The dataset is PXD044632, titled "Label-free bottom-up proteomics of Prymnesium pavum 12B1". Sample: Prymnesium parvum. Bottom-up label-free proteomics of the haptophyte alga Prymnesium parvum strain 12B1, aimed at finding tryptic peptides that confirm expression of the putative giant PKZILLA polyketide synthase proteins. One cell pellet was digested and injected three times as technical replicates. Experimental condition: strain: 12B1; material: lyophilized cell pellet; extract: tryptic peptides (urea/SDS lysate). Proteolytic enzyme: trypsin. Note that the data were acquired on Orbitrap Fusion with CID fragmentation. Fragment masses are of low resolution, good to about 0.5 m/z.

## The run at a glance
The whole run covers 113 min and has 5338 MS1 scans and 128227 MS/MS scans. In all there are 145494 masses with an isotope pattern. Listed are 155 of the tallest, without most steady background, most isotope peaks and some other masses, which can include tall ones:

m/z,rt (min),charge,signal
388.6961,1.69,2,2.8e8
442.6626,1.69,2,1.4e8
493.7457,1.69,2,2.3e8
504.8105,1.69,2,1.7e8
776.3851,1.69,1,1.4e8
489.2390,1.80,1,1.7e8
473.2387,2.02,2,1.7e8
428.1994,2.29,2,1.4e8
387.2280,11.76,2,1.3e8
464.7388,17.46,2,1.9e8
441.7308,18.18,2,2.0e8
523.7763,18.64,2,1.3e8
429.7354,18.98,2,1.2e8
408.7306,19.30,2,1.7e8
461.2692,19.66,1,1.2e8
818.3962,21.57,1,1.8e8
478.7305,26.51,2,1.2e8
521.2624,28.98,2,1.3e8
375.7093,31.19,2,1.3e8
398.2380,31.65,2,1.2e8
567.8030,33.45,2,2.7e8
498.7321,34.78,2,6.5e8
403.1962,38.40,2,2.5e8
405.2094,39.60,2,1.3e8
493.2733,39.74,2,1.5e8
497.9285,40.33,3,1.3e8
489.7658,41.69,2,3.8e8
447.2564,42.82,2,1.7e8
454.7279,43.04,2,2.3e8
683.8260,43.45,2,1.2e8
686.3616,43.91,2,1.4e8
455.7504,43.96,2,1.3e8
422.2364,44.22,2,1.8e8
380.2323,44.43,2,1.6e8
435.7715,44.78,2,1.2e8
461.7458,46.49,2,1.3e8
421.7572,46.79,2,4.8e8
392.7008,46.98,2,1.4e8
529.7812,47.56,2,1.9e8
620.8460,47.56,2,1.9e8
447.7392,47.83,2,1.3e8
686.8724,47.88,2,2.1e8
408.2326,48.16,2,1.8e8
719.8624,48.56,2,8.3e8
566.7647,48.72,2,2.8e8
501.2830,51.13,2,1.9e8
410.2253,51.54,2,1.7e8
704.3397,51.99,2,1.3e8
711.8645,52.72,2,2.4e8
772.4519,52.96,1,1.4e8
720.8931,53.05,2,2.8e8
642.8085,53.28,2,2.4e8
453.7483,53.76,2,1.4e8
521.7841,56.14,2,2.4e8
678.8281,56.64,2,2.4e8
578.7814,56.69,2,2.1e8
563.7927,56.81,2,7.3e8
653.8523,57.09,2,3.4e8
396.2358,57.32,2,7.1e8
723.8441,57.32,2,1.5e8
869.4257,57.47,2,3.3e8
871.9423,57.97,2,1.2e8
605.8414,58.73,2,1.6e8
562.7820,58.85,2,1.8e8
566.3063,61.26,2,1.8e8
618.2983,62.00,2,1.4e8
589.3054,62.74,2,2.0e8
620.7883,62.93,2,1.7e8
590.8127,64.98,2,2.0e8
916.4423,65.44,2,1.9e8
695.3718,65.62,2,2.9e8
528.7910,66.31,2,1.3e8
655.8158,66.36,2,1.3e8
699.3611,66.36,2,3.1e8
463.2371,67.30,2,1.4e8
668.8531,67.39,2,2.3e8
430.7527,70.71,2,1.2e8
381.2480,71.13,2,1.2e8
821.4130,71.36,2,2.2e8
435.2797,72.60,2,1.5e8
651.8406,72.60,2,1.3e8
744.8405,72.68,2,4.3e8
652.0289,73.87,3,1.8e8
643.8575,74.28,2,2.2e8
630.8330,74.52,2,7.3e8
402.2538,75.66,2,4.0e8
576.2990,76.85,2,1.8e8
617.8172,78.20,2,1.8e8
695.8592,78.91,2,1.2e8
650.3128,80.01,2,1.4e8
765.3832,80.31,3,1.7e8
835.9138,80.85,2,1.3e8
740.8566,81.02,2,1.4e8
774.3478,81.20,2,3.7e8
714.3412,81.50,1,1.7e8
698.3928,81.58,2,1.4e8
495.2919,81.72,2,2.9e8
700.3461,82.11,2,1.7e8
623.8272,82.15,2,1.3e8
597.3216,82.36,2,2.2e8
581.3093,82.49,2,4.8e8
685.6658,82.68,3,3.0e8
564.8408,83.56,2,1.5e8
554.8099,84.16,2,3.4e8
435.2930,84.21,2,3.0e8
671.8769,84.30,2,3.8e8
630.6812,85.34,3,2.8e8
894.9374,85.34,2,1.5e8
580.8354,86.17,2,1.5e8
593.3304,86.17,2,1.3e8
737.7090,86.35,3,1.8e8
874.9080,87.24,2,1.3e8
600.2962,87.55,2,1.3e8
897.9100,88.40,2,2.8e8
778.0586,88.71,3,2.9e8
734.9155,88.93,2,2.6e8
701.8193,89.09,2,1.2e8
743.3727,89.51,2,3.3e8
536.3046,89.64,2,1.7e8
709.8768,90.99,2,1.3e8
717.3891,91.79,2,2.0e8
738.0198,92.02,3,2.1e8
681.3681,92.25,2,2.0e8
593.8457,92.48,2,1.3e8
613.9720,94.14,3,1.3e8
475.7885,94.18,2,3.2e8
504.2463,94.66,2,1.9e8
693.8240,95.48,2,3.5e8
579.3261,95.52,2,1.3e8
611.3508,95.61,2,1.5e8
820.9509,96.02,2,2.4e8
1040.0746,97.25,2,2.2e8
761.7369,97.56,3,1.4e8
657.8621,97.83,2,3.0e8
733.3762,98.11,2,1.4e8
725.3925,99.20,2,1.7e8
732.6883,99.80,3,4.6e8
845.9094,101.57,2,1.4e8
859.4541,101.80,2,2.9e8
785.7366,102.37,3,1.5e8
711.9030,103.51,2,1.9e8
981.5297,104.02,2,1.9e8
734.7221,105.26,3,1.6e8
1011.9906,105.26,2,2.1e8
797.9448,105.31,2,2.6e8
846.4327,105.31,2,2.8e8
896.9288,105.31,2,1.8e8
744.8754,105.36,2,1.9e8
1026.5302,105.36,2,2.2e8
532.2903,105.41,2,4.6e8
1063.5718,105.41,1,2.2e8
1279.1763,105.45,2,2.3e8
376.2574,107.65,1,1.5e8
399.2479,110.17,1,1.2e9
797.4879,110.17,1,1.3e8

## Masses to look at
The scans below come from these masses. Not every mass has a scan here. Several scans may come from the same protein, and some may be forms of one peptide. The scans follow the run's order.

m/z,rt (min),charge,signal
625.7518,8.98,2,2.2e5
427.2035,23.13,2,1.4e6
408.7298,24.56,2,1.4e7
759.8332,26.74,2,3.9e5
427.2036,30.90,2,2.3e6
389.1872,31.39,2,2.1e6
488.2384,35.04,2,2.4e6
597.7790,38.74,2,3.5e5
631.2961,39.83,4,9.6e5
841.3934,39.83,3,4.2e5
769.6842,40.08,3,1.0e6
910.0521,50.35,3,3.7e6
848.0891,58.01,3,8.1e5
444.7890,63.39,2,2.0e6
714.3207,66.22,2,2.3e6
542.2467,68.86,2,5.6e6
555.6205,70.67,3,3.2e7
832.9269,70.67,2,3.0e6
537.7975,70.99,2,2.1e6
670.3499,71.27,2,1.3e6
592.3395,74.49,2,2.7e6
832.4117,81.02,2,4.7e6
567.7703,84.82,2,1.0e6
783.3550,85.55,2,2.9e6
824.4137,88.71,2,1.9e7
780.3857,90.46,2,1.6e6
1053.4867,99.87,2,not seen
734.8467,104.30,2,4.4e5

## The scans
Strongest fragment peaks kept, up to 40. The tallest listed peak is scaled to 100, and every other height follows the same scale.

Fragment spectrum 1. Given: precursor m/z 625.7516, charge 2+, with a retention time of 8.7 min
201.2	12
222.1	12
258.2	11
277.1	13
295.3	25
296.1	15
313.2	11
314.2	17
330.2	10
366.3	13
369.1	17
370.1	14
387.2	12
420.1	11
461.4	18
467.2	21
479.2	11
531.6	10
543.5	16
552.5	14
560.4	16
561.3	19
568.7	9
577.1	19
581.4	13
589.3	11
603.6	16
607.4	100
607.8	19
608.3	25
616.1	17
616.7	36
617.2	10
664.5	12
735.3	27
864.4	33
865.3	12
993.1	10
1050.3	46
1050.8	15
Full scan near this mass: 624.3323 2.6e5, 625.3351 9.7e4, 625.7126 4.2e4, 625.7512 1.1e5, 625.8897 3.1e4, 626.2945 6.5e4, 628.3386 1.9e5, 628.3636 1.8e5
Assignment: AEGEEADESEGK [high, 99%]
Annotation:
| m/z | ion |
|---|---|
| 201.2 | b2 |
| 258.2 | b3 |
| 369.1 | b4-H2O |
| 387.2 | b4 |
| 420.1 | y4 |
| 616.7 | prec-H2O²⁺ |
| 735.3 | y7 |
| 864.4 | y8 |
| 865.3 | y8 isotope |
| 1050.3 | y10 |

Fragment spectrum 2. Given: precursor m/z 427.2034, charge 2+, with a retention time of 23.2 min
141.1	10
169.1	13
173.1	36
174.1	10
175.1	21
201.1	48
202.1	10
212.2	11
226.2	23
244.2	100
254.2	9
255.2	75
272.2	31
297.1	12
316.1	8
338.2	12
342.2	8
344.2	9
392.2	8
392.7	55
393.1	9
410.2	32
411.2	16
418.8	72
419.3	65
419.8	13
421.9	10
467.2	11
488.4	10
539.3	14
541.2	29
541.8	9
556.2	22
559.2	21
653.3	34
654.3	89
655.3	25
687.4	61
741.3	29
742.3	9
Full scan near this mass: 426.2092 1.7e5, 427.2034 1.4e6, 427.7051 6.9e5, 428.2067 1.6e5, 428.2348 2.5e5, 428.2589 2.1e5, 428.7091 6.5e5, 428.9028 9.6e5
Assignment: LSDAEYR [fairly high, 95%]
Annotation:
| m/z | ion |
|---|---|
| 173.1 | a2 |
| 175.1 | y1 |
| 201.1 | b2 |
| 316.1 | b3 |
| 338.2 | y2 |
| 467.2 | y3 |
| 653.3 | y5 |

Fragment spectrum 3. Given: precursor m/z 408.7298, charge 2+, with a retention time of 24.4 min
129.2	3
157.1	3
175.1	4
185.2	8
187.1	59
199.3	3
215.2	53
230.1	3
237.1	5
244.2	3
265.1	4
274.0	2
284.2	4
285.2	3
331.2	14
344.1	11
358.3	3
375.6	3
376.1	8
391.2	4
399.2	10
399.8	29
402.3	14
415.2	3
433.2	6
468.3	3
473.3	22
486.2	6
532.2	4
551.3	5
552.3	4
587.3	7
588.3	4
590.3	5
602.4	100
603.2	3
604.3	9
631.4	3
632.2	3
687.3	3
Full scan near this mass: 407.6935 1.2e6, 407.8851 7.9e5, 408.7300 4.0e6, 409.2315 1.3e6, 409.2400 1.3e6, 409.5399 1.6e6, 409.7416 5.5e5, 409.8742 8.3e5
Assignment: TLEAAGVR [high, 99%]
Annotation:
| m/z | ion |
|---|---|
| 157.1 | y1-H2O |
| 175.1 | y1 |
| 187.1 | a2 |
| 215.2 | b2 |
| 237.1 | y5²⁺ |
| 331.2 | y3 |
| 344.1 | b3 |
| 358.3 | y7²⁺ |
| 399.8 | prec-H2O²⁺ |
| 402.3 | y4 |
| 415.2 | b4 |
| 468.3 | b5-H2O |
| 473.3 | y5 |
| 486.2 | b5 |
| 602.4 | y6 |
| 603.2 | y6 isotope |

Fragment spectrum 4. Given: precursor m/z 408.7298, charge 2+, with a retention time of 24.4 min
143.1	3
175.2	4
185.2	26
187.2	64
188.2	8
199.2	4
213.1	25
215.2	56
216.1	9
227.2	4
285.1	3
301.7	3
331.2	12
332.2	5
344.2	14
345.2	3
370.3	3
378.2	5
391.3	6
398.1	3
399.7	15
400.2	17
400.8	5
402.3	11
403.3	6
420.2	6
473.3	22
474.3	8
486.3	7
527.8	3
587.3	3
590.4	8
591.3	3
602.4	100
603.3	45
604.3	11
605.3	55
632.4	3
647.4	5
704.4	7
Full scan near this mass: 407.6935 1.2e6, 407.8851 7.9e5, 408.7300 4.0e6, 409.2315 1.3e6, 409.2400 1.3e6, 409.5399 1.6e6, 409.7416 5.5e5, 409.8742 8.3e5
The same precursor as scan 3 and at about the same time. Recurring here: scan 3's b2, b3, b5, y1, y3, y4, y5 and y6.
Assignment: TLEAAGVR [high, 99%]
Annotation:
| m/z | ion |
|---|---|
| 175.2 | y1 |
| 187.2 | a2 |
| 215.2 | b2 |
| 301.7 | y6²⁺ |
| 331.2 | y3 |
| 344.2 | b3 |
| 399.7 | prec-H2O²⁺ |
| 402.3 | y4 |
| 473.3 | y5 |
| 474.3 | y5 isotope |
| 486.3 | b5 |
| 602.4 | y6 |
| 603.3 | y6 isotope |

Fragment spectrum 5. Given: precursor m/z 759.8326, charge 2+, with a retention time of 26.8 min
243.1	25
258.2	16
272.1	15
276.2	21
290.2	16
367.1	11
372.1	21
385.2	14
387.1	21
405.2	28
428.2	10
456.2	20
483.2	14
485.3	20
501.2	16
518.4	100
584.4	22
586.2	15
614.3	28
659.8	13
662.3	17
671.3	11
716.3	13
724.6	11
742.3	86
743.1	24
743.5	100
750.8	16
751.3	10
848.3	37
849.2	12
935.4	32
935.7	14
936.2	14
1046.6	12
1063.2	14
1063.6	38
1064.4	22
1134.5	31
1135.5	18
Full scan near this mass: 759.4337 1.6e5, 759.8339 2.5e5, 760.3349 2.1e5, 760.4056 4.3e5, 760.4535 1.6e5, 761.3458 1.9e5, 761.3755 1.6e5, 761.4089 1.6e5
Assignment: AEALAQSGEQEDDR [high, 99%]
Annotation:
| m/z | ion |
|---|---|
| 272.1 | b3 |
| 290.2 | y2 |
| 385.2 | b4 |
| 387.1 | y3-H2O |
| 405.2 | y3 |
| 428.2 | a5 |
| 456.2 | b5 |
| 584.4 | b6 |
| 659.8 | y12²⁺ |
| 662.3 | y5 |
| 671.3 | b7 |
| 724.6 | y13²⁺ |
| 750.8 | prec-H2O²⁺ |
| 848.3 | y7 |
| 849.2 | y7 isotope |
| 935.4 | y8 |
| 1063.6 | y9 |
| 1064.4 | y9 isotope |
| 1134.5 | y10 |
| 1135.5 | y10 isotope |

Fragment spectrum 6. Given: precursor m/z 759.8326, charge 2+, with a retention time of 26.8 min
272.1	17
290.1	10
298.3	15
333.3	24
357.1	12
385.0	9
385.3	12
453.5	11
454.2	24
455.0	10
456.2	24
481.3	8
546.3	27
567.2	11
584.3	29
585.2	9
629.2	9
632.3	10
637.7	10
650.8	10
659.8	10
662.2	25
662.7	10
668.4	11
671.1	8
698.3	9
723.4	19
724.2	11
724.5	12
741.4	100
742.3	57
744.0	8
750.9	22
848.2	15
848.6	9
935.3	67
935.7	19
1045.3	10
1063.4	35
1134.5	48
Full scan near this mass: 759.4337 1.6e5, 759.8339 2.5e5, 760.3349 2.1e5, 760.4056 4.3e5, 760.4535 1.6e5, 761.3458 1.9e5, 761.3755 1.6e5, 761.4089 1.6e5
The same precursor as scan 5 and at about the same time. Recurring here: scan 5's b7, y2, y5, y7, y8, y9, y10 and y12²⁺.
Assignment: AEALAQSGEQEDDR [high, 99%]
Annotation:
| m/z | ion |
|---|---|
| 272.1 | b3 |
| 290.1 | y2 |
| 357.1 | a4 |
| 385.3 | b4 |
| 456.2 | b5 |
| 567.2 | b6-NH3 |
| 584.3 | b6 |
| 585.2 | b6 isotope |
| 659.8 | y12²⁺ |
| 662.2 | y5 |
| 671.1 | b7 |
| 750.9 | prec-H2O²⁺ |
| 848.2 | y7 |
| 935.3 | y8 |
| 1063.4 | y9 |
| 1134.5 | y10 |

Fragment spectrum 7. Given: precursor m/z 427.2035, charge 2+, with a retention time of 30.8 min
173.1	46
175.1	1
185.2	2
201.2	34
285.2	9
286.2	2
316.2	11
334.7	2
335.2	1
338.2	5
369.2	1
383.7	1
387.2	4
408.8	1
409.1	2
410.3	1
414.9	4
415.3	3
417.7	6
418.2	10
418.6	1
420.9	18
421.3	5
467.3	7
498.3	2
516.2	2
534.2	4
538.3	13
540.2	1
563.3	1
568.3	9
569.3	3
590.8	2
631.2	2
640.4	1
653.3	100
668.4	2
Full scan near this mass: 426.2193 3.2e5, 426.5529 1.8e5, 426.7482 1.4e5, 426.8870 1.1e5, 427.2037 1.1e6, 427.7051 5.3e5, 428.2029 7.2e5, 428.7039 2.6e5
The same precursor as scan 2, but 8 min later. Recurring here: that scan's b2, b3, y2, y3 and y5.
Assignment: LSDAEYR [high, 98%]
Annotation:
| m/z | ion |
|---|---|
| 173.1 | a2 |
| 201.2 | b2 |
| 316.2 | b3 |
| 338.2 | y2 |
| 387.2 | b4 |
| 418.2 | prec-H2O²⁺ |
| 467.3 | y3 |
| 516.2 | b5 |
| 538.3 | y4 |
| 653.3 | y5 |

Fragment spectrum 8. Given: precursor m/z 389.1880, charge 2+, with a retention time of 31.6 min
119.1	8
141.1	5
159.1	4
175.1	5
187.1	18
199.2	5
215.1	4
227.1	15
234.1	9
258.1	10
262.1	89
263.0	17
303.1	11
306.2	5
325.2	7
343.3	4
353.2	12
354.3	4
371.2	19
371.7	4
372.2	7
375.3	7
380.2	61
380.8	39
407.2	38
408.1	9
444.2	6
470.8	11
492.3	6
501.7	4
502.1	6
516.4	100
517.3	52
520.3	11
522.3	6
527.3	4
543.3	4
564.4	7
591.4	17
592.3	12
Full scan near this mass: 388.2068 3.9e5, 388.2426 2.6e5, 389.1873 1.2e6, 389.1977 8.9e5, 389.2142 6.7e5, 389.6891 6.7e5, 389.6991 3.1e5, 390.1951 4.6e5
Assignment: SVAEESR [very low, 30%]
Annotation:
| m/z | ion |
|---|---|
| 159.1 | a2 |
| 175.1 | y1 |
| 187.1 | b2 |
| 258.1 | b3 |
| 262.1 | y2 |
| 380.2 | prec-H2O²⁺ |
| 516.4 | b5 |
| 520.3 | y4 |
| 591.4 | y5 |

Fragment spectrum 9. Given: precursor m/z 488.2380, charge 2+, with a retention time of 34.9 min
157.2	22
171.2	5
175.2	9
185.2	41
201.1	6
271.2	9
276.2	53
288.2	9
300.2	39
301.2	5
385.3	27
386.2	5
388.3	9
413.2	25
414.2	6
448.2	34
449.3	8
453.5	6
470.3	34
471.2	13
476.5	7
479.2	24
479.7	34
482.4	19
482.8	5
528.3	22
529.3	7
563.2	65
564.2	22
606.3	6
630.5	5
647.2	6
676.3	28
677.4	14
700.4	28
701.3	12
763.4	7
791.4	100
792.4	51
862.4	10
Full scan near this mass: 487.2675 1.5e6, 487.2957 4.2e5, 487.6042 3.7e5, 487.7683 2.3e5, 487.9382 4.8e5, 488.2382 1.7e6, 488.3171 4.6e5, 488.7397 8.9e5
Assignment: LADLDGDTR [high, 99%]
Annotation:
| m/z | ion |
|---|---|
| 157.2 | a2 or y1-H2O |
| 175.2 | y1 |
| 185.2 | b2 |
| 276.2 | y2 |
| 300.2 | b3 |
| 385.3 | a4 |
| 413.2 | b4 |
| 414.2 | b4 isotope |
| 448.2 | y4 |
| 449.3 | y4 isotope |
| 479.2 | prec-H2O²⁺ |
| 528.3 | b5 |
| 529.3 | b5 isotope |
| 563.2 | y5 |
| 564.2 | y5 isotope |
| 676.3 | y6 |
| 677.4 | y6 isotope |
| 700.4 | b7 |
| 701.3 | b7 isotope |
| 791.4 | y7 |
| 792.4 | y7 isotope |
| 862.4 | y8 |

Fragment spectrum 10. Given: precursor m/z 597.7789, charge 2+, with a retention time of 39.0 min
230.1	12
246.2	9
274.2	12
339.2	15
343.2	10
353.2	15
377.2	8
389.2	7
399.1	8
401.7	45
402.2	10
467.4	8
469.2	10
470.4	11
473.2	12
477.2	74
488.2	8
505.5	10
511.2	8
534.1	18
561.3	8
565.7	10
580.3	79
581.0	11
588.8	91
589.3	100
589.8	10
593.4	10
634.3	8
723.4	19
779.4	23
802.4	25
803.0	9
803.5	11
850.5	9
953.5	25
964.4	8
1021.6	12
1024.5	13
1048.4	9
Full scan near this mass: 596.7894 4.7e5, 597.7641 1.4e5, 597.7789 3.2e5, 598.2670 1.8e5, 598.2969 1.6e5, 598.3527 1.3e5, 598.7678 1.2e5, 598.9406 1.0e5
Assignment: QTYPAEQMAR [high, 99%]
Annotation:
| m/z | ion |
|---|---|
| 230.1 | b2 |
| 246.2 | y2 |
| 353.2 | y6²⁺ |
| 377.2 | y3 |
| 401.7 | y7²⁺ |
| 473.2 | b4-NH3 |
| 488.2 | y4-NH3 |
| 505.5 | y4 |
| 561.3 | b5 |
| 588.8 | prec-H2O²⁺ |
| 634.3 | y5 |
| 802.4 | y7 |
| 1048.4 | y9-H2O |

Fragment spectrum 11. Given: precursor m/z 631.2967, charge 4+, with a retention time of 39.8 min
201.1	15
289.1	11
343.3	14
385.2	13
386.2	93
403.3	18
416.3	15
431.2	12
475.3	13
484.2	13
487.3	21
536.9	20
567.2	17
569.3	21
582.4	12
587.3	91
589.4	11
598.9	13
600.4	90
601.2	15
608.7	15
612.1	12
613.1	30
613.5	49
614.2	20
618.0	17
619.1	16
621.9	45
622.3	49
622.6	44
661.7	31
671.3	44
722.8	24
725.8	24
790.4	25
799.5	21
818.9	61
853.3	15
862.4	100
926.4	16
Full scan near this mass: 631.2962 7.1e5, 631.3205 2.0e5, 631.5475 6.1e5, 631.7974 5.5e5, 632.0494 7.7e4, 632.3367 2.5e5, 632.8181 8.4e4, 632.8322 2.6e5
Assignment: SKAEALAQSGEQEDDRC(cam)ATSVAAK [high, 99%]
Annotation:
| m/z | ion |
|---|---|
| 201.1 | y2-NH3 |
| 289.1 | y3 |
| 416.3 | b4 |
| 475.3 | y5 |
| 487.3 | b5 |
| 536.9 | b11²⁺ |
| 582.4 | b6-H2O |
| 600.4 | b6 |
| 618.0 | y17³⁺ |
| 661.7 | y12²⁺ |
| 671.3 | b7 |
| 722.8 | b14²⁺ |
| 725.8 | y13²⁺ |
| 790.4 | y14²⁺ or y8-NH3 |
| 799.5 | b8 |
| 818.9 | y15²⁺ |
| 862.4 | y16²⁺ |
| 926.4 | y17²⁺ or b10-NH3 |

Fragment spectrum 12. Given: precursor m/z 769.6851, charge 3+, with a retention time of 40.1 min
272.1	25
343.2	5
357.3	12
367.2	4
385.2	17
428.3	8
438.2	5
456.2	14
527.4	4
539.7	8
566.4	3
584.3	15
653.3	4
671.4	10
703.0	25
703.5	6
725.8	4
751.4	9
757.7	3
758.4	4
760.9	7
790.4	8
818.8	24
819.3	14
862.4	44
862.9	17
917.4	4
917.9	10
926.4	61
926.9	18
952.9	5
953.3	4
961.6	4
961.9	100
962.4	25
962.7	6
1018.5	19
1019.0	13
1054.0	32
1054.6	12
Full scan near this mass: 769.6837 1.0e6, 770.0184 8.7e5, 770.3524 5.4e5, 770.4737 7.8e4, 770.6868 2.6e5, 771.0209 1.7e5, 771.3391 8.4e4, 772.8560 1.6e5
Compared with scan 11, this peptide measures about 215.12 Da lighter. Shared peaks include scan 11's y13²⁺, y15²⁺ and y16²⁺. Moved by the same mass: scan 11's b5 to 272.1 (b3 here), b6 to 385.2 (b4 here), b7 to 456.2 (b5 here), b8 to 584.3 (b6 here).
Assignment: AEALAQSGEQEDDRC(cam)ATSVAAK [fairly high, 90%]
Annotation:
| m/z | ion |
|---|---|
| 272.1 | b3 |
| 357.3 | a4 |
| 367.2 | b4-H2O |
| 385.2 | b4 |
| 428.3 | a5 |
| 438.2 | b5-H2O |
| 456.2 | b5 |
| 527.4 | y14³⁺ |
| 539.7 | y10²⁺ |
| 566.4 | b6-H2O |
| 584.3 | b6 |
| 671.4 | b7 |
| 703.0 | y20³⁺ |
| 725.8 | y13²⁺ |
| 818.8 | y15²⁺ |
| 862.4 | y16²⁺ |
| 926.4 | y17²⁺ |
| 952.9 | y18-H2O²⁺ |
| 961.9 | y18²⁺ |
| 1018.5 | y19²⁺ |
| 1054.0 | y20²⁺ |

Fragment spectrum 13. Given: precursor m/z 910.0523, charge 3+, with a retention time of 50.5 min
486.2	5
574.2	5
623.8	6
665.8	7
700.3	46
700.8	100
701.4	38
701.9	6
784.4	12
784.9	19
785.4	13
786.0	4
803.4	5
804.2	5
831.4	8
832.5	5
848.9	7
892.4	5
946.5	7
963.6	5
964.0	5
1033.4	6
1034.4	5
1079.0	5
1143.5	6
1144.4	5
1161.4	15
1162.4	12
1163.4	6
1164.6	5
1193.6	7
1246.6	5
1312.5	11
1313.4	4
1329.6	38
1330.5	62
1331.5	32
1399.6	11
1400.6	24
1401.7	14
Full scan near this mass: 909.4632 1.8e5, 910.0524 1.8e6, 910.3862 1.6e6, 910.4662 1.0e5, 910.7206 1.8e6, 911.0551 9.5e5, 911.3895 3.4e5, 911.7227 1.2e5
Assignment: DGGDGGDDDTKQPAPGPSDDGSSNPLTR [fairly high, 90%]
Annotation:
| m/z | ion |
|---|---|
| 486.2 | y4 |
| 574.2 | b7 |
| 700.3 | y14²⁺ |
| 784.9 | y16²⁺ |
| 804.2 | b9 |
| 831.4 | y8 |
| 832.5 | y8 isotope |
| 848.9 | y17²⁺ |
| 946.5 | y9 |
| 1033.4 | b11 |
| 1143.5 | b12-H2O |
| 1161.4 | b12 |
| 1162.4 | b12 isotope |
| 1312.5 | b14-NH3 |
| 1313.4 | b14-NH3 isotope |
| 1329.6 | b14 |
| 1399.6 | y14 |

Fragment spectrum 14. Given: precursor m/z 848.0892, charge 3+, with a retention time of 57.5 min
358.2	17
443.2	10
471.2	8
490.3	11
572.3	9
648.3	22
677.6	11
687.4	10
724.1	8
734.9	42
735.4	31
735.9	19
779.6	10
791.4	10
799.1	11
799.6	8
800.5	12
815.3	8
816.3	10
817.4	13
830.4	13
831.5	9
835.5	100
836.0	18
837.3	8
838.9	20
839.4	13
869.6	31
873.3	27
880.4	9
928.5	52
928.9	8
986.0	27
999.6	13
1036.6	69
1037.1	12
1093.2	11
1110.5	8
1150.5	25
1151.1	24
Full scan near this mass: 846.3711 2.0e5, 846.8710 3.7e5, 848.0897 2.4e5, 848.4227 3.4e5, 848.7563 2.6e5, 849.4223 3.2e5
Assignment: IEDITDGEPAGASSAEPPKPPPPAAK [fairly high, 90%]
Annotation:
| m/z | ion |
|---|---|
| 358.2 | b3 |
| 471.2 | b4 |
| 572.3 | b5 |
| 677.6 | y7 |
| 687.4 | b6 or y14²⁺ |
| 835.5 | y18²⁺ |
| 869.6 | b18²⁺ |
| 873.3 | b8 |
| 928.5 | y20²⁺ |
| 986.0 | y21²⁺ |
| 999.6 | y10 |
| 1036.6 | y22²⁺ |
| 1093.2 | y23²⁺ |
| 1150.5 | y24²⁺ |

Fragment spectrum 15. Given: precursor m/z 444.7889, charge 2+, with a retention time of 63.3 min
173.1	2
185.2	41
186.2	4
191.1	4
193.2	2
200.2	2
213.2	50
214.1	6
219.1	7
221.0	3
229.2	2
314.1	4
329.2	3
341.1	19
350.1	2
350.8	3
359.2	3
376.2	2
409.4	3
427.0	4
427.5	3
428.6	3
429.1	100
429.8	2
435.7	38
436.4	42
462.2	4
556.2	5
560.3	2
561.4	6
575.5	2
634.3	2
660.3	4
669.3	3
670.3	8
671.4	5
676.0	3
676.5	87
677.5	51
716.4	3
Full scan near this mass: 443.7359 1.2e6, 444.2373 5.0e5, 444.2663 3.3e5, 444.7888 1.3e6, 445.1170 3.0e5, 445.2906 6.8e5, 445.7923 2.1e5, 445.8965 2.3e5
Assignment: LVTITLTK [fairly high, 85%]
Annotation:
| m/z | ion |
|---|---|
| 185.2 | a2 |
| 213.2 | b2 |
| 314.1 | b3 |
| 435.7 | prec-H2O²⁺ |
| 462.2 | y4 |
| 676.5 | y6 |

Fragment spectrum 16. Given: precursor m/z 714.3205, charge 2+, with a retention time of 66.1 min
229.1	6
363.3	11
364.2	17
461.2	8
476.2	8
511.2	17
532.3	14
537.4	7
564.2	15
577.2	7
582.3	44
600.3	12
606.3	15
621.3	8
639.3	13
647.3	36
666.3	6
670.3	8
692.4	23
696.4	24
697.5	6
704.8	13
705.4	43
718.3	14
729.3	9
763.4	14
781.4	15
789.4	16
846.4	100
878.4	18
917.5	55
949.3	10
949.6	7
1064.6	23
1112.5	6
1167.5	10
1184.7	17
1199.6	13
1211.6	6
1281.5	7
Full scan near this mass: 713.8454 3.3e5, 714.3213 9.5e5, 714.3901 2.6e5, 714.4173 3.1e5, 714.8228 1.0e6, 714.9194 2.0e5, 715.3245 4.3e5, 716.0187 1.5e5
Assignment: TDFFAGAADENAAK [high, 99%]
Annotation:
| m/z | ion |
|---|---|
| 364.2 | b3 |
| 511.2 | b4 |
| 532.3 | y5 |
| 564.2 | b5-H2O |
| 582.3 | b5 |
| 606.3 | y12²⁺ |
| 621.3 | b6-H2O |
| 639.3 | b6 |
| 647.3 | y6 |
| 692.4 | b7-H2O |
| 705.4 | prec-H2O²⁺ |
| 718.3 | y7 |
| 763.4 | b8-H2O |
| 781.4 | b8 |
| 789.4 | y8 |
| 846.4 | y9 |
| 878.4 | b9-H2O |
| 917.5 | y10 |
| 1064.6 | y11 |
| 1211.6 | y12 |
| 1281.5 | b13 |

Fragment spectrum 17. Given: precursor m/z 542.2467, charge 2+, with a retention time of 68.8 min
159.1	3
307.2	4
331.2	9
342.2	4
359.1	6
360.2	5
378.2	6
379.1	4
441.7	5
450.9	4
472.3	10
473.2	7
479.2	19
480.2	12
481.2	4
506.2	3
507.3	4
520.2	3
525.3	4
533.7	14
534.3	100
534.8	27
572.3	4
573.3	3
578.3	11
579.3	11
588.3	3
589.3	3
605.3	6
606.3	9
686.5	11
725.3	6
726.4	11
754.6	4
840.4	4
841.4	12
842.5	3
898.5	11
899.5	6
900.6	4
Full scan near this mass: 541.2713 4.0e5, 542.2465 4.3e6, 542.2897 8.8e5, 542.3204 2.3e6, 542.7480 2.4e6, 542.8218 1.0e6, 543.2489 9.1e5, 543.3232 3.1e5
Assignment: WGDFVTAC(cam)K [high, 99%]
Annotation:
| m/z | ion |
|---|---|
| 307.2 | y2 |
| 331.2 | a3 |
| 359.1 | b3 |
| 378.2 | y3 |
| 479.2 | y4 |
| 506.2 | b4 |
| 578.3 | y5 |
| 588.3 | b5-NH3 |
| 605.3 | b5 |
| 725.3 | y6 |
| 840.4 | y7 |

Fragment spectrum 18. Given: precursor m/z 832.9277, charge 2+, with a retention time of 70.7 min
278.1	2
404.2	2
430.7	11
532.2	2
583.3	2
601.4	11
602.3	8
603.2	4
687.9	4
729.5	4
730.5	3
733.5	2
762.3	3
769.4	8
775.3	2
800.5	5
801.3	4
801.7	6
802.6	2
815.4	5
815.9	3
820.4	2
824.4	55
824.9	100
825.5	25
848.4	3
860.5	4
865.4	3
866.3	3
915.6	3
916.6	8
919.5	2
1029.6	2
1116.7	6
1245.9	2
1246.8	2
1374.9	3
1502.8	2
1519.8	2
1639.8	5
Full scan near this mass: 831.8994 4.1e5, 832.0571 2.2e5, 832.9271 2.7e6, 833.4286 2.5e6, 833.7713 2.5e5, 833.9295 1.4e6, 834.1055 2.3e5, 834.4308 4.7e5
Assignment: QYEESLDAKPLLMK [fairly high, 90%]
Annotation:
| m/z | ion |
|---|---|
| 278.1 | y2 |
| 404.2 | b3-NH3 |
| 532.2 | b4-H2O |
| 601.4 | y5 |
| 729.5 | y6 |
| 733.5 | b6-NH3 |
| 800.5 | y7 |
| 824.9 | prec-NH3²⁺ |
| 848.4 | b7-NH3 |
| 865.4 | b7 |
| 915.6 | y8 |
| 919.5 | b8-NH3 |
| 1519.8 | y13-NH3 |

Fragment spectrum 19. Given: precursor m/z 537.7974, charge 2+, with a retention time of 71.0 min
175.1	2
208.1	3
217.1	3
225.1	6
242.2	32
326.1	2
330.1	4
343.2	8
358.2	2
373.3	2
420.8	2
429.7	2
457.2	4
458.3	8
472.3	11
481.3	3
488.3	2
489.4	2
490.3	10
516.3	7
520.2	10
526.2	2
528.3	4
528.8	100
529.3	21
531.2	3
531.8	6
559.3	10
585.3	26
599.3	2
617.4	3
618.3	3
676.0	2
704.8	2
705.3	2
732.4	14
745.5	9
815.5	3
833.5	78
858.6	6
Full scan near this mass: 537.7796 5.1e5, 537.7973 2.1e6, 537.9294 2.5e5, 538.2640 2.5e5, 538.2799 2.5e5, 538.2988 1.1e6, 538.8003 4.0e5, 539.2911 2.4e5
Assignment: LQTFPDVVR [high, 99%]
Annotation:
| m/z | ion |
|---|---|
| 175.1 | y1 |
| 225.1 | b2-NH3 |
| 242.2 | b2 |
| 326.1 | b3-NH3 |
| 343.2 | b3 |
| 373.3 | y3 |
| 472.3 | b4-H2O |
| 481.3 | y8²⁺ |
| 490.3 | b4 |
| 528.8 | prec-H2O²⁺ |
| 559.3 | a5 |
| 585.3 | y5 |
| 732.4 | y6 |
| 815.5 | y7-H2O |
| 833.5 | y7 |

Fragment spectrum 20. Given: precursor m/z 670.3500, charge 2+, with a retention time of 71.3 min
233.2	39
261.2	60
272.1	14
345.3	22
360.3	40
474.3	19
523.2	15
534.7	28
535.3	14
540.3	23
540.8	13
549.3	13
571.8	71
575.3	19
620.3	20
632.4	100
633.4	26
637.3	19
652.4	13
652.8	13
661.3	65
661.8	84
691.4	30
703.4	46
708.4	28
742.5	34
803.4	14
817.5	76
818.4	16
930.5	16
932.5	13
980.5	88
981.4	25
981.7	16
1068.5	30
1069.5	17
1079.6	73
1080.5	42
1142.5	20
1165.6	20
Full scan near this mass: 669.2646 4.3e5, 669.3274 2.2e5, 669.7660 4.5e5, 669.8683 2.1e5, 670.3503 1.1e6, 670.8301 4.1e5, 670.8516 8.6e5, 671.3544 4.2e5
Assignment: LFVYNAGTEAVR [high, 99%]
Annotation:
| m/z | ion |
|---|---|
| 233.2 | a2 |
| 261.2 | b2 |
| 345.3 | y3 |
| 360.3 | b3 |
| 474.3 | y4 |
| 523.2 | b4 |
| 540.3 | y10²⁺ |
| 575.3 | y5 |
| 620.3 | b5-NH3 |
| 632.4 | y6 |
| 633.4 | y6 isotope |
| 637.3 | b5 |
| 661.8 | prec-H2O²⁺ |
| 691.4 | b6-NH3 |
| 703.4 | y7 |
| 708.4 | b6 |
| 817.5 | y8 |
| 818.4 | y8 isotope |
| 980.5 | y9 |
| 981.4 | y9 isotope |
| 1079.6 | y10 |
| 1080.5 | y10 isotope |
| 1165.6 | b11 |

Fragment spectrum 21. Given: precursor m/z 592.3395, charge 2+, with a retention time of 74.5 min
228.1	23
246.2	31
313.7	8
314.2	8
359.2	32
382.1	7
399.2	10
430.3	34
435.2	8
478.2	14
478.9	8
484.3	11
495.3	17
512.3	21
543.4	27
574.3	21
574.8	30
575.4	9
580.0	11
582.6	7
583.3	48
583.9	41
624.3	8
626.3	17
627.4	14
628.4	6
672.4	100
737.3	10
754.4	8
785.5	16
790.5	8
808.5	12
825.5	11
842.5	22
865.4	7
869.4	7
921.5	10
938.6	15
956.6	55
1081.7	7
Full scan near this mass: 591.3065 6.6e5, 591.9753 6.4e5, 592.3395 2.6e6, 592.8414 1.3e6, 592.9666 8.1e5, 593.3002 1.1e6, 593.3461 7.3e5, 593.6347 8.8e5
Assignment: LNNGIELAIAR [high, 99%]
Annotation:
| m/z | ion |
|---|---|
| 228.1 | b2 |
| 246.2 | y2 |
| 314.2 | a3 |
| 359.2 | y3 |
| 382.1 | b4-NH3 |
| 399.2 | b4 |
| 430.3 | y4 |
| 478.9 | y9²⁺ |
| 484.3 | a5 |
| 495.3 | b5-NH3 |
| 512.3 | b5 |
| 543.4 | y5 |
| 583.3 | prec-H2O²⁺ |
| 624.3 | b6-NH3 |
| 672.4 | y6 |
| 737.3 | b7-NH3 |
| 754.4 | b7 |
| 785.5 | y7 |
| 825.5 | b8 or y8-NH3 |
| 842.5 | y8 |
| 921.5 | b9-NH3 |
| 938.6 | b9 |
| 956.6 | y9 |

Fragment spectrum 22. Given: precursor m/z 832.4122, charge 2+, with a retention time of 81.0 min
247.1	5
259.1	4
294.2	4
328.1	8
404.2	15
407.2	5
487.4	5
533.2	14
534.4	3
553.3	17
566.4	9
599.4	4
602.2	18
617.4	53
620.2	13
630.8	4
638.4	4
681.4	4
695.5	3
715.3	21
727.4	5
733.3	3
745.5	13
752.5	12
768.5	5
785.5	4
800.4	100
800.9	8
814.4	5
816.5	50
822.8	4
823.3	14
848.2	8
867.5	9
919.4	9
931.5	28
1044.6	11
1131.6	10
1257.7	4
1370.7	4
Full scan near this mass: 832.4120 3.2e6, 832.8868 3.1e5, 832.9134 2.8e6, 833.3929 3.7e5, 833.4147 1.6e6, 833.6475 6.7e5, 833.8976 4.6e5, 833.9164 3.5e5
Assignment: (pyro)-QYEESLDAKPLLM(ox)K [high, 99%]
Annotation:
| m/z | ion |
|---|---|
| 247.1 | a2 |
| 294.2 | y2 |
| 404.2 | b3 |
| 407.2 | y3 |
| 533.2 | b4 |
| 566.4 | y10²⁺ |
| 599.4 | y5-H2O |
| 602.2 | b5-H2O |
| 617.4 | y5 |
| 620.2 | b5 |
| 630.8 | y11²⁺ |
| 695.5 | y12²⁺ |
| 715.3 | b6-H2O |
| 727.4 | y6-H2O |
| 733.3 | b6 |
| 745.5 | y6 |
| 816.5 | y7 |
| 823.3 | prec-H2O²⁺ |
| 848.2 | b7 |
| 919.4 | b8 |
| 931.5 | y8 |
| 1044.6 | y9 |
| 1131.6 | y10 |
| 1257.7 | b11 |
| 1370.7 | b12 |

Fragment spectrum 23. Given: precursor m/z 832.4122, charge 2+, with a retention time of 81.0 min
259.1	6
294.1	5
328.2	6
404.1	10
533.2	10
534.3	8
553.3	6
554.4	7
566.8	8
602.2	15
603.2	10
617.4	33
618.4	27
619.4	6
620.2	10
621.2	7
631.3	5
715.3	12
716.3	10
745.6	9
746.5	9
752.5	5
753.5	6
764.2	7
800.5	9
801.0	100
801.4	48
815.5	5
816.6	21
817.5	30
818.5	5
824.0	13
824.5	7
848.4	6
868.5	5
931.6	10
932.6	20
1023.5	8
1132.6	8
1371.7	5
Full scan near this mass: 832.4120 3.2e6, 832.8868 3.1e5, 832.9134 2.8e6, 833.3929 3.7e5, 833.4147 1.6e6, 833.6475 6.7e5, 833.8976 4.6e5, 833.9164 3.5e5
Same precursor as scan 22 and at about the same time. The peaks in common include that scan's b5, b7, y2, y5, y6, y7, y8 and y10²⁺.
Assignment: (pyro)-QYEESLDAKPLLM(ox)K [high, 99%]
Annotation:
| m/z | ion |
|---|---|
| 294.1 | y2 |
| 404.1 | b3 |
| 533.2 | b4 |
| 566.8 | y10²⁺ |
| 602.2 | b5-H2O |
| 617.4 | y5 |
| 620.2 | b5 |
| 715.3 | b6-H2O |
| 745.6 | y6 |
| 816.6 | y7 |
| 848.4 | b7 |
| 931.6 | y8 |
| 1371.7 | y12-H2O |

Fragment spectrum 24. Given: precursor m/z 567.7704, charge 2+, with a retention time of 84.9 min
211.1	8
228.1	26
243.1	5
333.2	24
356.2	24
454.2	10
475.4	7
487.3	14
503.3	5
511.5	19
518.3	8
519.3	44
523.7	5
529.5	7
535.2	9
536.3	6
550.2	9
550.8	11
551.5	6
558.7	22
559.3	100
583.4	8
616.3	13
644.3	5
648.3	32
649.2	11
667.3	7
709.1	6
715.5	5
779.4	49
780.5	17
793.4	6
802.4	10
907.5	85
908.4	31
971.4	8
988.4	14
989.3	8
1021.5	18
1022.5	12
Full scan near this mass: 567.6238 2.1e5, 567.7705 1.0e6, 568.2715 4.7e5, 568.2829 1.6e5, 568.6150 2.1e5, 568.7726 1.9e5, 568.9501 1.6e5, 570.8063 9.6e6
Assignment: INQMEWWK [high, 99%]
Annotation:
| m/z | ion |
|---|---|
| 211.1 | b2-NH3 |
| 228.1 | b2 |
| 333.2 | y2 |
| 356.2 | b3 |
| 454.2 | y6²⁺ |
| 487.3 | b4 |
| 511.5 | y7²⁺ |
| 519.3 | y3 |
| 558.7 | prec-H2O²⁺ |
| 616.3 | b5 |
| 648.3 | y4 |
| 649.2 | y4 isotope |
| 779.4 | y5 |
| 780.5 | y5 isotope |
| 802.4 | b6 |
| 907.5 | y6 |
| 908.4 | y6 isotope |
| 971.4 | b7-NH3 |
| 988.4 | b7 |
| 989.3 | b7 isotope |
| 1021.5 | y7 |
| 1022.5 | y7 isotope |

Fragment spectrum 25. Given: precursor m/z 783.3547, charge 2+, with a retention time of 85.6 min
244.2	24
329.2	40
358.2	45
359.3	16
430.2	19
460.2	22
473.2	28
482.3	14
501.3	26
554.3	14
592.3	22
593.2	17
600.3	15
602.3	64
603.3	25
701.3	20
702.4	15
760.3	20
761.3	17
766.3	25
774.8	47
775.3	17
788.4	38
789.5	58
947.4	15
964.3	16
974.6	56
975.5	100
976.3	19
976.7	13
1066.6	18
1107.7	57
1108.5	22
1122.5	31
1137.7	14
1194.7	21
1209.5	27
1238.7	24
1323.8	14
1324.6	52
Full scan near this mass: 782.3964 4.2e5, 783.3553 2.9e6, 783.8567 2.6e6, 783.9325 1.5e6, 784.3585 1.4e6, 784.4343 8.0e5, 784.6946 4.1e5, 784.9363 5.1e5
Assignment: LEDSFWSVEDNPK [high, 99%]
Annotation:
| m/z | ion |
|---|---|
| 244.2 | y2 |
| 358.2 | y3 or b3 |
| 473.2 | y4 |
| 592.3 | b5 |
| 602.3 | y5 |
| 603.3 | y5 isotope |
| 701.3 | y6 |
| 760.3 | b6-H2O |
| 774.8 | prec-H2O²⁺ |
| 775.3 | prec-NH3²⁺ |
| 788.4 | y7 |
| 964.3 | b8 |
| 974.6 | y8 |
| 1323.8 | y11 |

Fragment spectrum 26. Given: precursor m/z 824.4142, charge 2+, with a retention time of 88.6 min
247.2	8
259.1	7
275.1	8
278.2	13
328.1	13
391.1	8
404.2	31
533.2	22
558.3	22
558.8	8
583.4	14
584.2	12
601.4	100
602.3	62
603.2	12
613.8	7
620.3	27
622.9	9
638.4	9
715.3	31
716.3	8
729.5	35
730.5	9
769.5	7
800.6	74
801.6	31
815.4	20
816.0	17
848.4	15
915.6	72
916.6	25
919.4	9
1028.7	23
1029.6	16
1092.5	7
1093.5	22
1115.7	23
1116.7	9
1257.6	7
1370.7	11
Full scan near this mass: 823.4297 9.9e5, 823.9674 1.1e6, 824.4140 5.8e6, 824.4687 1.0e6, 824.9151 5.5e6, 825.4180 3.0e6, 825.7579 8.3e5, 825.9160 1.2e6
Compared with scan 22, the neutral mass is about 16.00 Da lighter. Recurring here: scan 22's b3, b4, b5, b7, b8, b11 and b12. Moved by the same mass: scan 22's y2 to 278.2, y3 to 391.1, y5 to 601.4, y6 to 729.5, y7 to 800.6.
Assignment: (pyro)-QYEESLDAKPLLMK [high, 99%]
Annotation:
| m/z | ion |
|---|---|
| 247.2 | a2 |
| 275.1 | b2 |
| 278.2 | y2 |
| 391.1 | y3 |
| 404.2 | b3 |
| 533.2 | b4 |
| 558.3 | y10²⁺ |
| 583.4 | y5-H2O |
| 601.4 | y5 |
| 613.8 | y11-H2O²⁺ |
| 620.3 | b5 |
| 622.9 | y11²⁺ |
| 715.3 | b6-H2O |
| 729.5 | y6 |
| 730.5 | y6 isotope |
| 800.6 | y7 |
| 801.6 | y7 isotope |
| 815.4 | prec-H2O²⁺ |
| 848.4 | b7 |
| 915.6 | y8 |
| 916.6 | y8 isotope |
| 919.4 | b8 |
| 1028.7 | y9 |
| 1029.6 | y9 isotope |
| 1115.7 | y10 |
| 1116.7 | y10 isotope |
| 1257.6 | b11 |
| 1370.7 | b12 |

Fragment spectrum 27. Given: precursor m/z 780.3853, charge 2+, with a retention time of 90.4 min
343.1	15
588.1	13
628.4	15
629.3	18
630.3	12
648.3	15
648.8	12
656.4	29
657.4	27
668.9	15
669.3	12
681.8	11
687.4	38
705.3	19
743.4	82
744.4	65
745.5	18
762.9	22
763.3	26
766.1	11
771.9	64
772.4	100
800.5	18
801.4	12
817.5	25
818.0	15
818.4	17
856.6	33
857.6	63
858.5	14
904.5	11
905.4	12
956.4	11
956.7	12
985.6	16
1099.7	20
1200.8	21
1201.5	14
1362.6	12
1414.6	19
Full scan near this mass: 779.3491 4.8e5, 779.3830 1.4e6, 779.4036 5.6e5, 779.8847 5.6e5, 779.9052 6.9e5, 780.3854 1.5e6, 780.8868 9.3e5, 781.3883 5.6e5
Assignment: NDMTNQISPADLLK [low, 60%]
Annotation:
| m/z | ion |
|---|---|
| 343.1 | b3-H2O |
| 656.4 | y6 |
| 687.4 | b6-NH3 |
| 743.4 | y7 |
| 771.9 | prec-H2O²⁺ |
| 800.5 | b7-NH3 |
| 801.4 | b7-NH3 isotope |
| 817.5 | b7 |
| 856.6 | y8 |
| 904.5 | b8 |

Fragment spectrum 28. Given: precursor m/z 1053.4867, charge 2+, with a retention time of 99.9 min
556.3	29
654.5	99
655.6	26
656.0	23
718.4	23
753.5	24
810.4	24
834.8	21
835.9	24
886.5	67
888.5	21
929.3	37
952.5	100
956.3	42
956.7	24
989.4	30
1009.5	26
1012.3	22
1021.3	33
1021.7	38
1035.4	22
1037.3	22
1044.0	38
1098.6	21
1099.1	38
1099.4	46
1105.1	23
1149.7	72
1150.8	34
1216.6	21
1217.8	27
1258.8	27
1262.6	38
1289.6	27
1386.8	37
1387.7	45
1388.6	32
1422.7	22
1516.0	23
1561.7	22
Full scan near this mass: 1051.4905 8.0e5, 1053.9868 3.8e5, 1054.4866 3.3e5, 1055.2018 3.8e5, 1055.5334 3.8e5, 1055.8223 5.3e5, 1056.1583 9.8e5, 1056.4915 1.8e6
Assignment: TLQVQNC(cam)YFPM(ox)FVSEAR [fairly high, 90%]
Annotation:
| m/z | ion |
|---|---|
| 952.5 | y8 |
| 989.4 | b8-H2O |
| 1099.4 | y9 |
| 1262.6 | y10 |
| 1422.7 | y11 |

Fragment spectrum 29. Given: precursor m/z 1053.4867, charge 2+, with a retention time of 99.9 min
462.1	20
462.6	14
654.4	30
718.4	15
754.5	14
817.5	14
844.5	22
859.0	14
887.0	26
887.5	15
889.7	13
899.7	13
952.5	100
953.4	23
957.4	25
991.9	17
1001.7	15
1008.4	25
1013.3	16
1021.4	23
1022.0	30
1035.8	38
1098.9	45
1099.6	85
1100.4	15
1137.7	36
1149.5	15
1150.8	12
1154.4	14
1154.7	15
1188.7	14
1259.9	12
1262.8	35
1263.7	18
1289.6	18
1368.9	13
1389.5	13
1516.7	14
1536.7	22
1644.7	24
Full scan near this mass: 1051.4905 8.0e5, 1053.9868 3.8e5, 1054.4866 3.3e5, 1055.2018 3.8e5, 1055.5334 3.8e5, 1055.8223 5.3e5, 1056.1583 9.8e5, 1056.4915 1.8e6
The same precursor as scan 28 and at about the same time. Shared peaks include that scan's y8, y9 and y10.
Assignment: TLQVQNC(cam)YFPM(ox)FVSEAR [fairly high, 90%]
Annotation:
| m/z | ion |
|---|---|
| 462.1 | y4 |
| 844.5 | b7 |
| 952.5 | y8 |
| 953.4 | y8 isotope |
| 1099.6 | y9 |
| 1137.7 | b9-NH3 |
| 1154.7 | b9 |
| 1262.8 | y10 |
| 1263.7 | y10 isotope |
| 1536.7 | y12 |
| 1644.7 | b13 |

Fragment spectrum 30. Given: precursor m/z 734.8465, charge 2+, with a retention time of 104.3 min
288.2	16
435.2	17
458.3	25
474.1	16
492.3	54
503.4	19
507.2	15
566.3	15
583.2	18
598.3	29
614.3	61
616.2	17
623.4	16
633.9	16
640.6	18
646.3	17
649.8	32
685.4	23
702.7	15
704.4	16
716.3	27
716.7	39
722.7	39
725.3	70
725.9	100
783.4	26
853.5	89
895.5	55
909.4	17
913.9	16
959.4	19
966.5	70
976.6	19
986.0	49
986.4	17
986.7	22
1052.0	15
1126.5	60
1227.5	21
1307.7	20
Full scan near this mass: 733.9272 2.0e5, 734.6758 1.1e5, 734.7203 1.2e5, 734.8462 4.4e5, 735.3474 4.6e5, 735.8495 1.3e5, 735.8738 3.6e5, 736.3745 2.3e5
Assignment: GLATC(cam)IDDMGFLR [high, 99%]
Annotation:
| m/z | ion |
|---|---|
| 288.2 | y2 |
| 435.2 | y3 |
| 492.3 | y4 |
| 503.4 | b5 |
| 598.3 | b6-H2O |
| 614.3 | y10²⁺ |
| 616.2 | b6 |
| 623.4 | y5 |
| 649.8 | y11²⁺ |
| 725.9 | prec-H2O²⁺ |
| 853.5 | y7 |
| 959.4 | b9-H2O |
| 966.5 | y8 |
| 1126.5 | y9 |
| 1227.5 | y10 |

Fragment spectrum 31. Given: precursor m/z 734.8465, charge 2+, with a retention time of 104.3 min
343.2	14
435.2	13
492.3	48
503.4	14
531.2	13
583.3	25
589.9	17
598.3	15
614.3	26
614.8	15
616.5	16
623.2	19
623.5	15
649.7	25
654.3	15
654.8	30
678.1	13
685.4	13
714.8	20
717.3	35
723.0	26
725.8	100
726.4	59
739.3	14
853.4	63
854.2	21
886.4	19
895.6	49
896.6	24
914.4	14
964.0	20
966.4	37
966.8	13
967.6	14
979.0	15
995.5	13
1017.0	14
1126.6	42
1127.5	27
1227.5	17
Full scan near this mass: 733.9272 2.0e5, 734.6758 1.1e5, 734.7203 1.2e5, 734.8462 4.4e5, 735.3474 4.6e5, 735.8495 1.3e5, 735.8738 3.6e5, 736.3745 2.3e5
Same precursor as scan 30 and at about the same time. Shared peaks include that scan's y4, y5, y7, y8, y9, y10, y10²⁺ and y11²⁺.
Assignment: GLATC(cam)IDDMGFLR [high, 99%]
Annotation:
| m/z | ion |
|---|---|
| 343.2 | b4 |
| 435.2 | y3 |
| 492.3 | y4 |
| 503.4 | b5 |
| 598.3 | b6-H2O |
| 614.3 | y10²⁺ |
| 616.5 | b6 |
| 623.2 | y5 |
| 649.7 | y11²⁺ |
| 725.8 | prec-H2O²⁺ |
| 853.4 | y7 |
| 966.4 | y8 |
| 1126.6 | y9 |
| 1127.5 | y9 isotope |
| 1227.5 | y10 |

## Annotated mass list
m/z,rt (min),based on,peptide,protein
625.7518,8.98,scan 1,AEGEEADESEGK,Nuclear migration protein nudC (A0AB34J353)
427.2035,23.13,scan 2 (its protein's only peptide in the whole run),LSDAEYR,DUF4203 domain-containing protein (A0AB34IL95) (rests on one peptide)
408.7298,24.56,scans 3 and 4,TLEAAGVR,proline--tRNA ligase (A0AB34K5F4)
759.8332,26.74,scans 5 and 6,AEALAQSGEQEDDR,proline--tRNA ligase (A0AB34K5F4)
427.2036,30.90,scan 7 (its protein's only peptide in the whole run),LSDAEYR,DUF4203 domain-containing protein (A0AB34IL95) (rests on one peptide)
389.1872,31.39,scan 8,SVAEESR (only a guess),"isocitrate lyase (A0AB34IGD5), if the peptide is right"
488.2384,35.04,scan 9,LADLDGDTR,Nuclear migration protein nudC (A0AB34J353)
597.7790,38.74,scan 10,QTYPAEQMAR,isocitrate lyase (A0AB34IGD5)
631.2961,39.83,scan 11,SKAEALAQSGEQEDDRC(cam)ATSVAAK,proline--tRNA ligase (A0AB34K5F4)
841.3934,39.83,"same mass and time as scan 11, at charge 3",SKAEALAQSGEQEDDRC(cam)ATSVAAK,proline--tRNA ligase (A0AB34K5F4)
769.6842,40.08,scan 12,AEALAQSGEQEDDRC(cam)ATSVAAK,proline--tRNA ligase (A0AB34K5F4)
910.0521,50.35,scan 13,DGGDGGDDDTKQPAPGPSDDGSSNPLTR,Peroxisomal membrane protein MPV17 (A0AB34K7J3)
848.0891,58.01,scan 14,IEDITDGEPAGASSAEPPKPPPPAAK,Nuclear migration protein nudC (A0AB34J353)
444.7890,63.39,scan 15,LVTITLTK,Nuclear migration protein nudC (A0AB34J353)
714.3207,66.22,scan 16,TDFFAGAADENAAK,Nuclear migration protein nudC (A0AB34J353)
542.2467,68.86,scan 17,WGDFVTAC(cam)K,Sugar phosphate transporter domain-containing protein (A0AB34IGZ6)
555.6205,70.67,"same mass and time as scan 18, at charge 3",QYEESLDAKPLLMK,Peroxisomal membrane protein MPV17 (A0AB34K7J3)
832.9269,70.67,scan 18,QYEESLDAKPLLMK,Peroxisomal membrane protein MPV17 (A0AB34K7J3)
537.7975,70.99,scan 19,LQTFPDVVR,isocitrate lyase (A0AB34IGD5)
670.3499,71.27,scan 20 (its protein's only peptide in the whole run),LFVYNAGTEAVR,PDZ GRASP-type domain-containing protein (A0AB34JDS7) (rests on one peptide)
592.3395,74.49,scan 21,LNNGIELAIAR,isocitrate lyase (A0AB34IGD5)
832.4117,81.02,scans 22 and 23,(pyro)-QYEESLDAKPLLM(ox)K,Peroxisomal membrane protein MPV17 (A0AB34K7J3)
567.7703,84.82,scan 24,INQMEWWK,Nuclear migration protein nudC (A0AB34J353)
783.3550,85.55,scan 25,LEDSFWSVEDNPK,Nuclear migration protein nudC (A0AB34J353)
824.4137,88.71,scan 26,(pyro)-QYEESLDAKPLLMK,Peroxisomal membrane protein MPV17 (A0AB34K7J3)
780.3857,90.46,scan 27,NDMTNQISPADLLK (uncertain),"proline--tRNA ligase (A0AB34K5F4), if the peptide is right"
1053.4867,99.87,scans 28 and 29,TLQVQNC(cam)YFPM(ox)FVSEAR,proline--tRNA ligase (A0AB34K5F4)
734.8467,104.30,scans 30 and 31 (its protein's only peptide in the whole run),GLATC(cam)IDDMGFLR,Prefoldin subunit 3 (A0AB34IM78) (rests on one peptide)

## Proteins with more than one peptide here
- Scans 1, 9, 14, 15, 16, 24 and 25: 7 peptides of Nuclear migration protein nudC (AB1Y20_006413, A0AB34J353). These scans cover residues 35-48, 102-139, 207-219, 224-239 and 260-268 of its 315 residues.
- Scans 3, 4, 5, 6, 11, 12, 28 and 29: 5 peptides of proline--tRNA ligase (AB1Y20_000648, A0AB34K5F4). These scans cover residues 264-280, 547-554 and 675-698 of its 731 residues. Scan 27 may belong here too.
- Scans 10, 19 and 21: 3 peptides of isocitrate lyase (AB1Y20_013432, A0AB34IGD5). These scans cover residues 133-142, 387-395 and 474-484 of its 673 residues. Scan 8 may belong here too.
- Scans 13, 18, 22, 23 and 26: 2 peptides of Peroxisomal membrane protein MPV17 (AB1Y20_000207, A0AB34K7J3). These scans cover residues 71-98 and 102-115 of its 274 residues.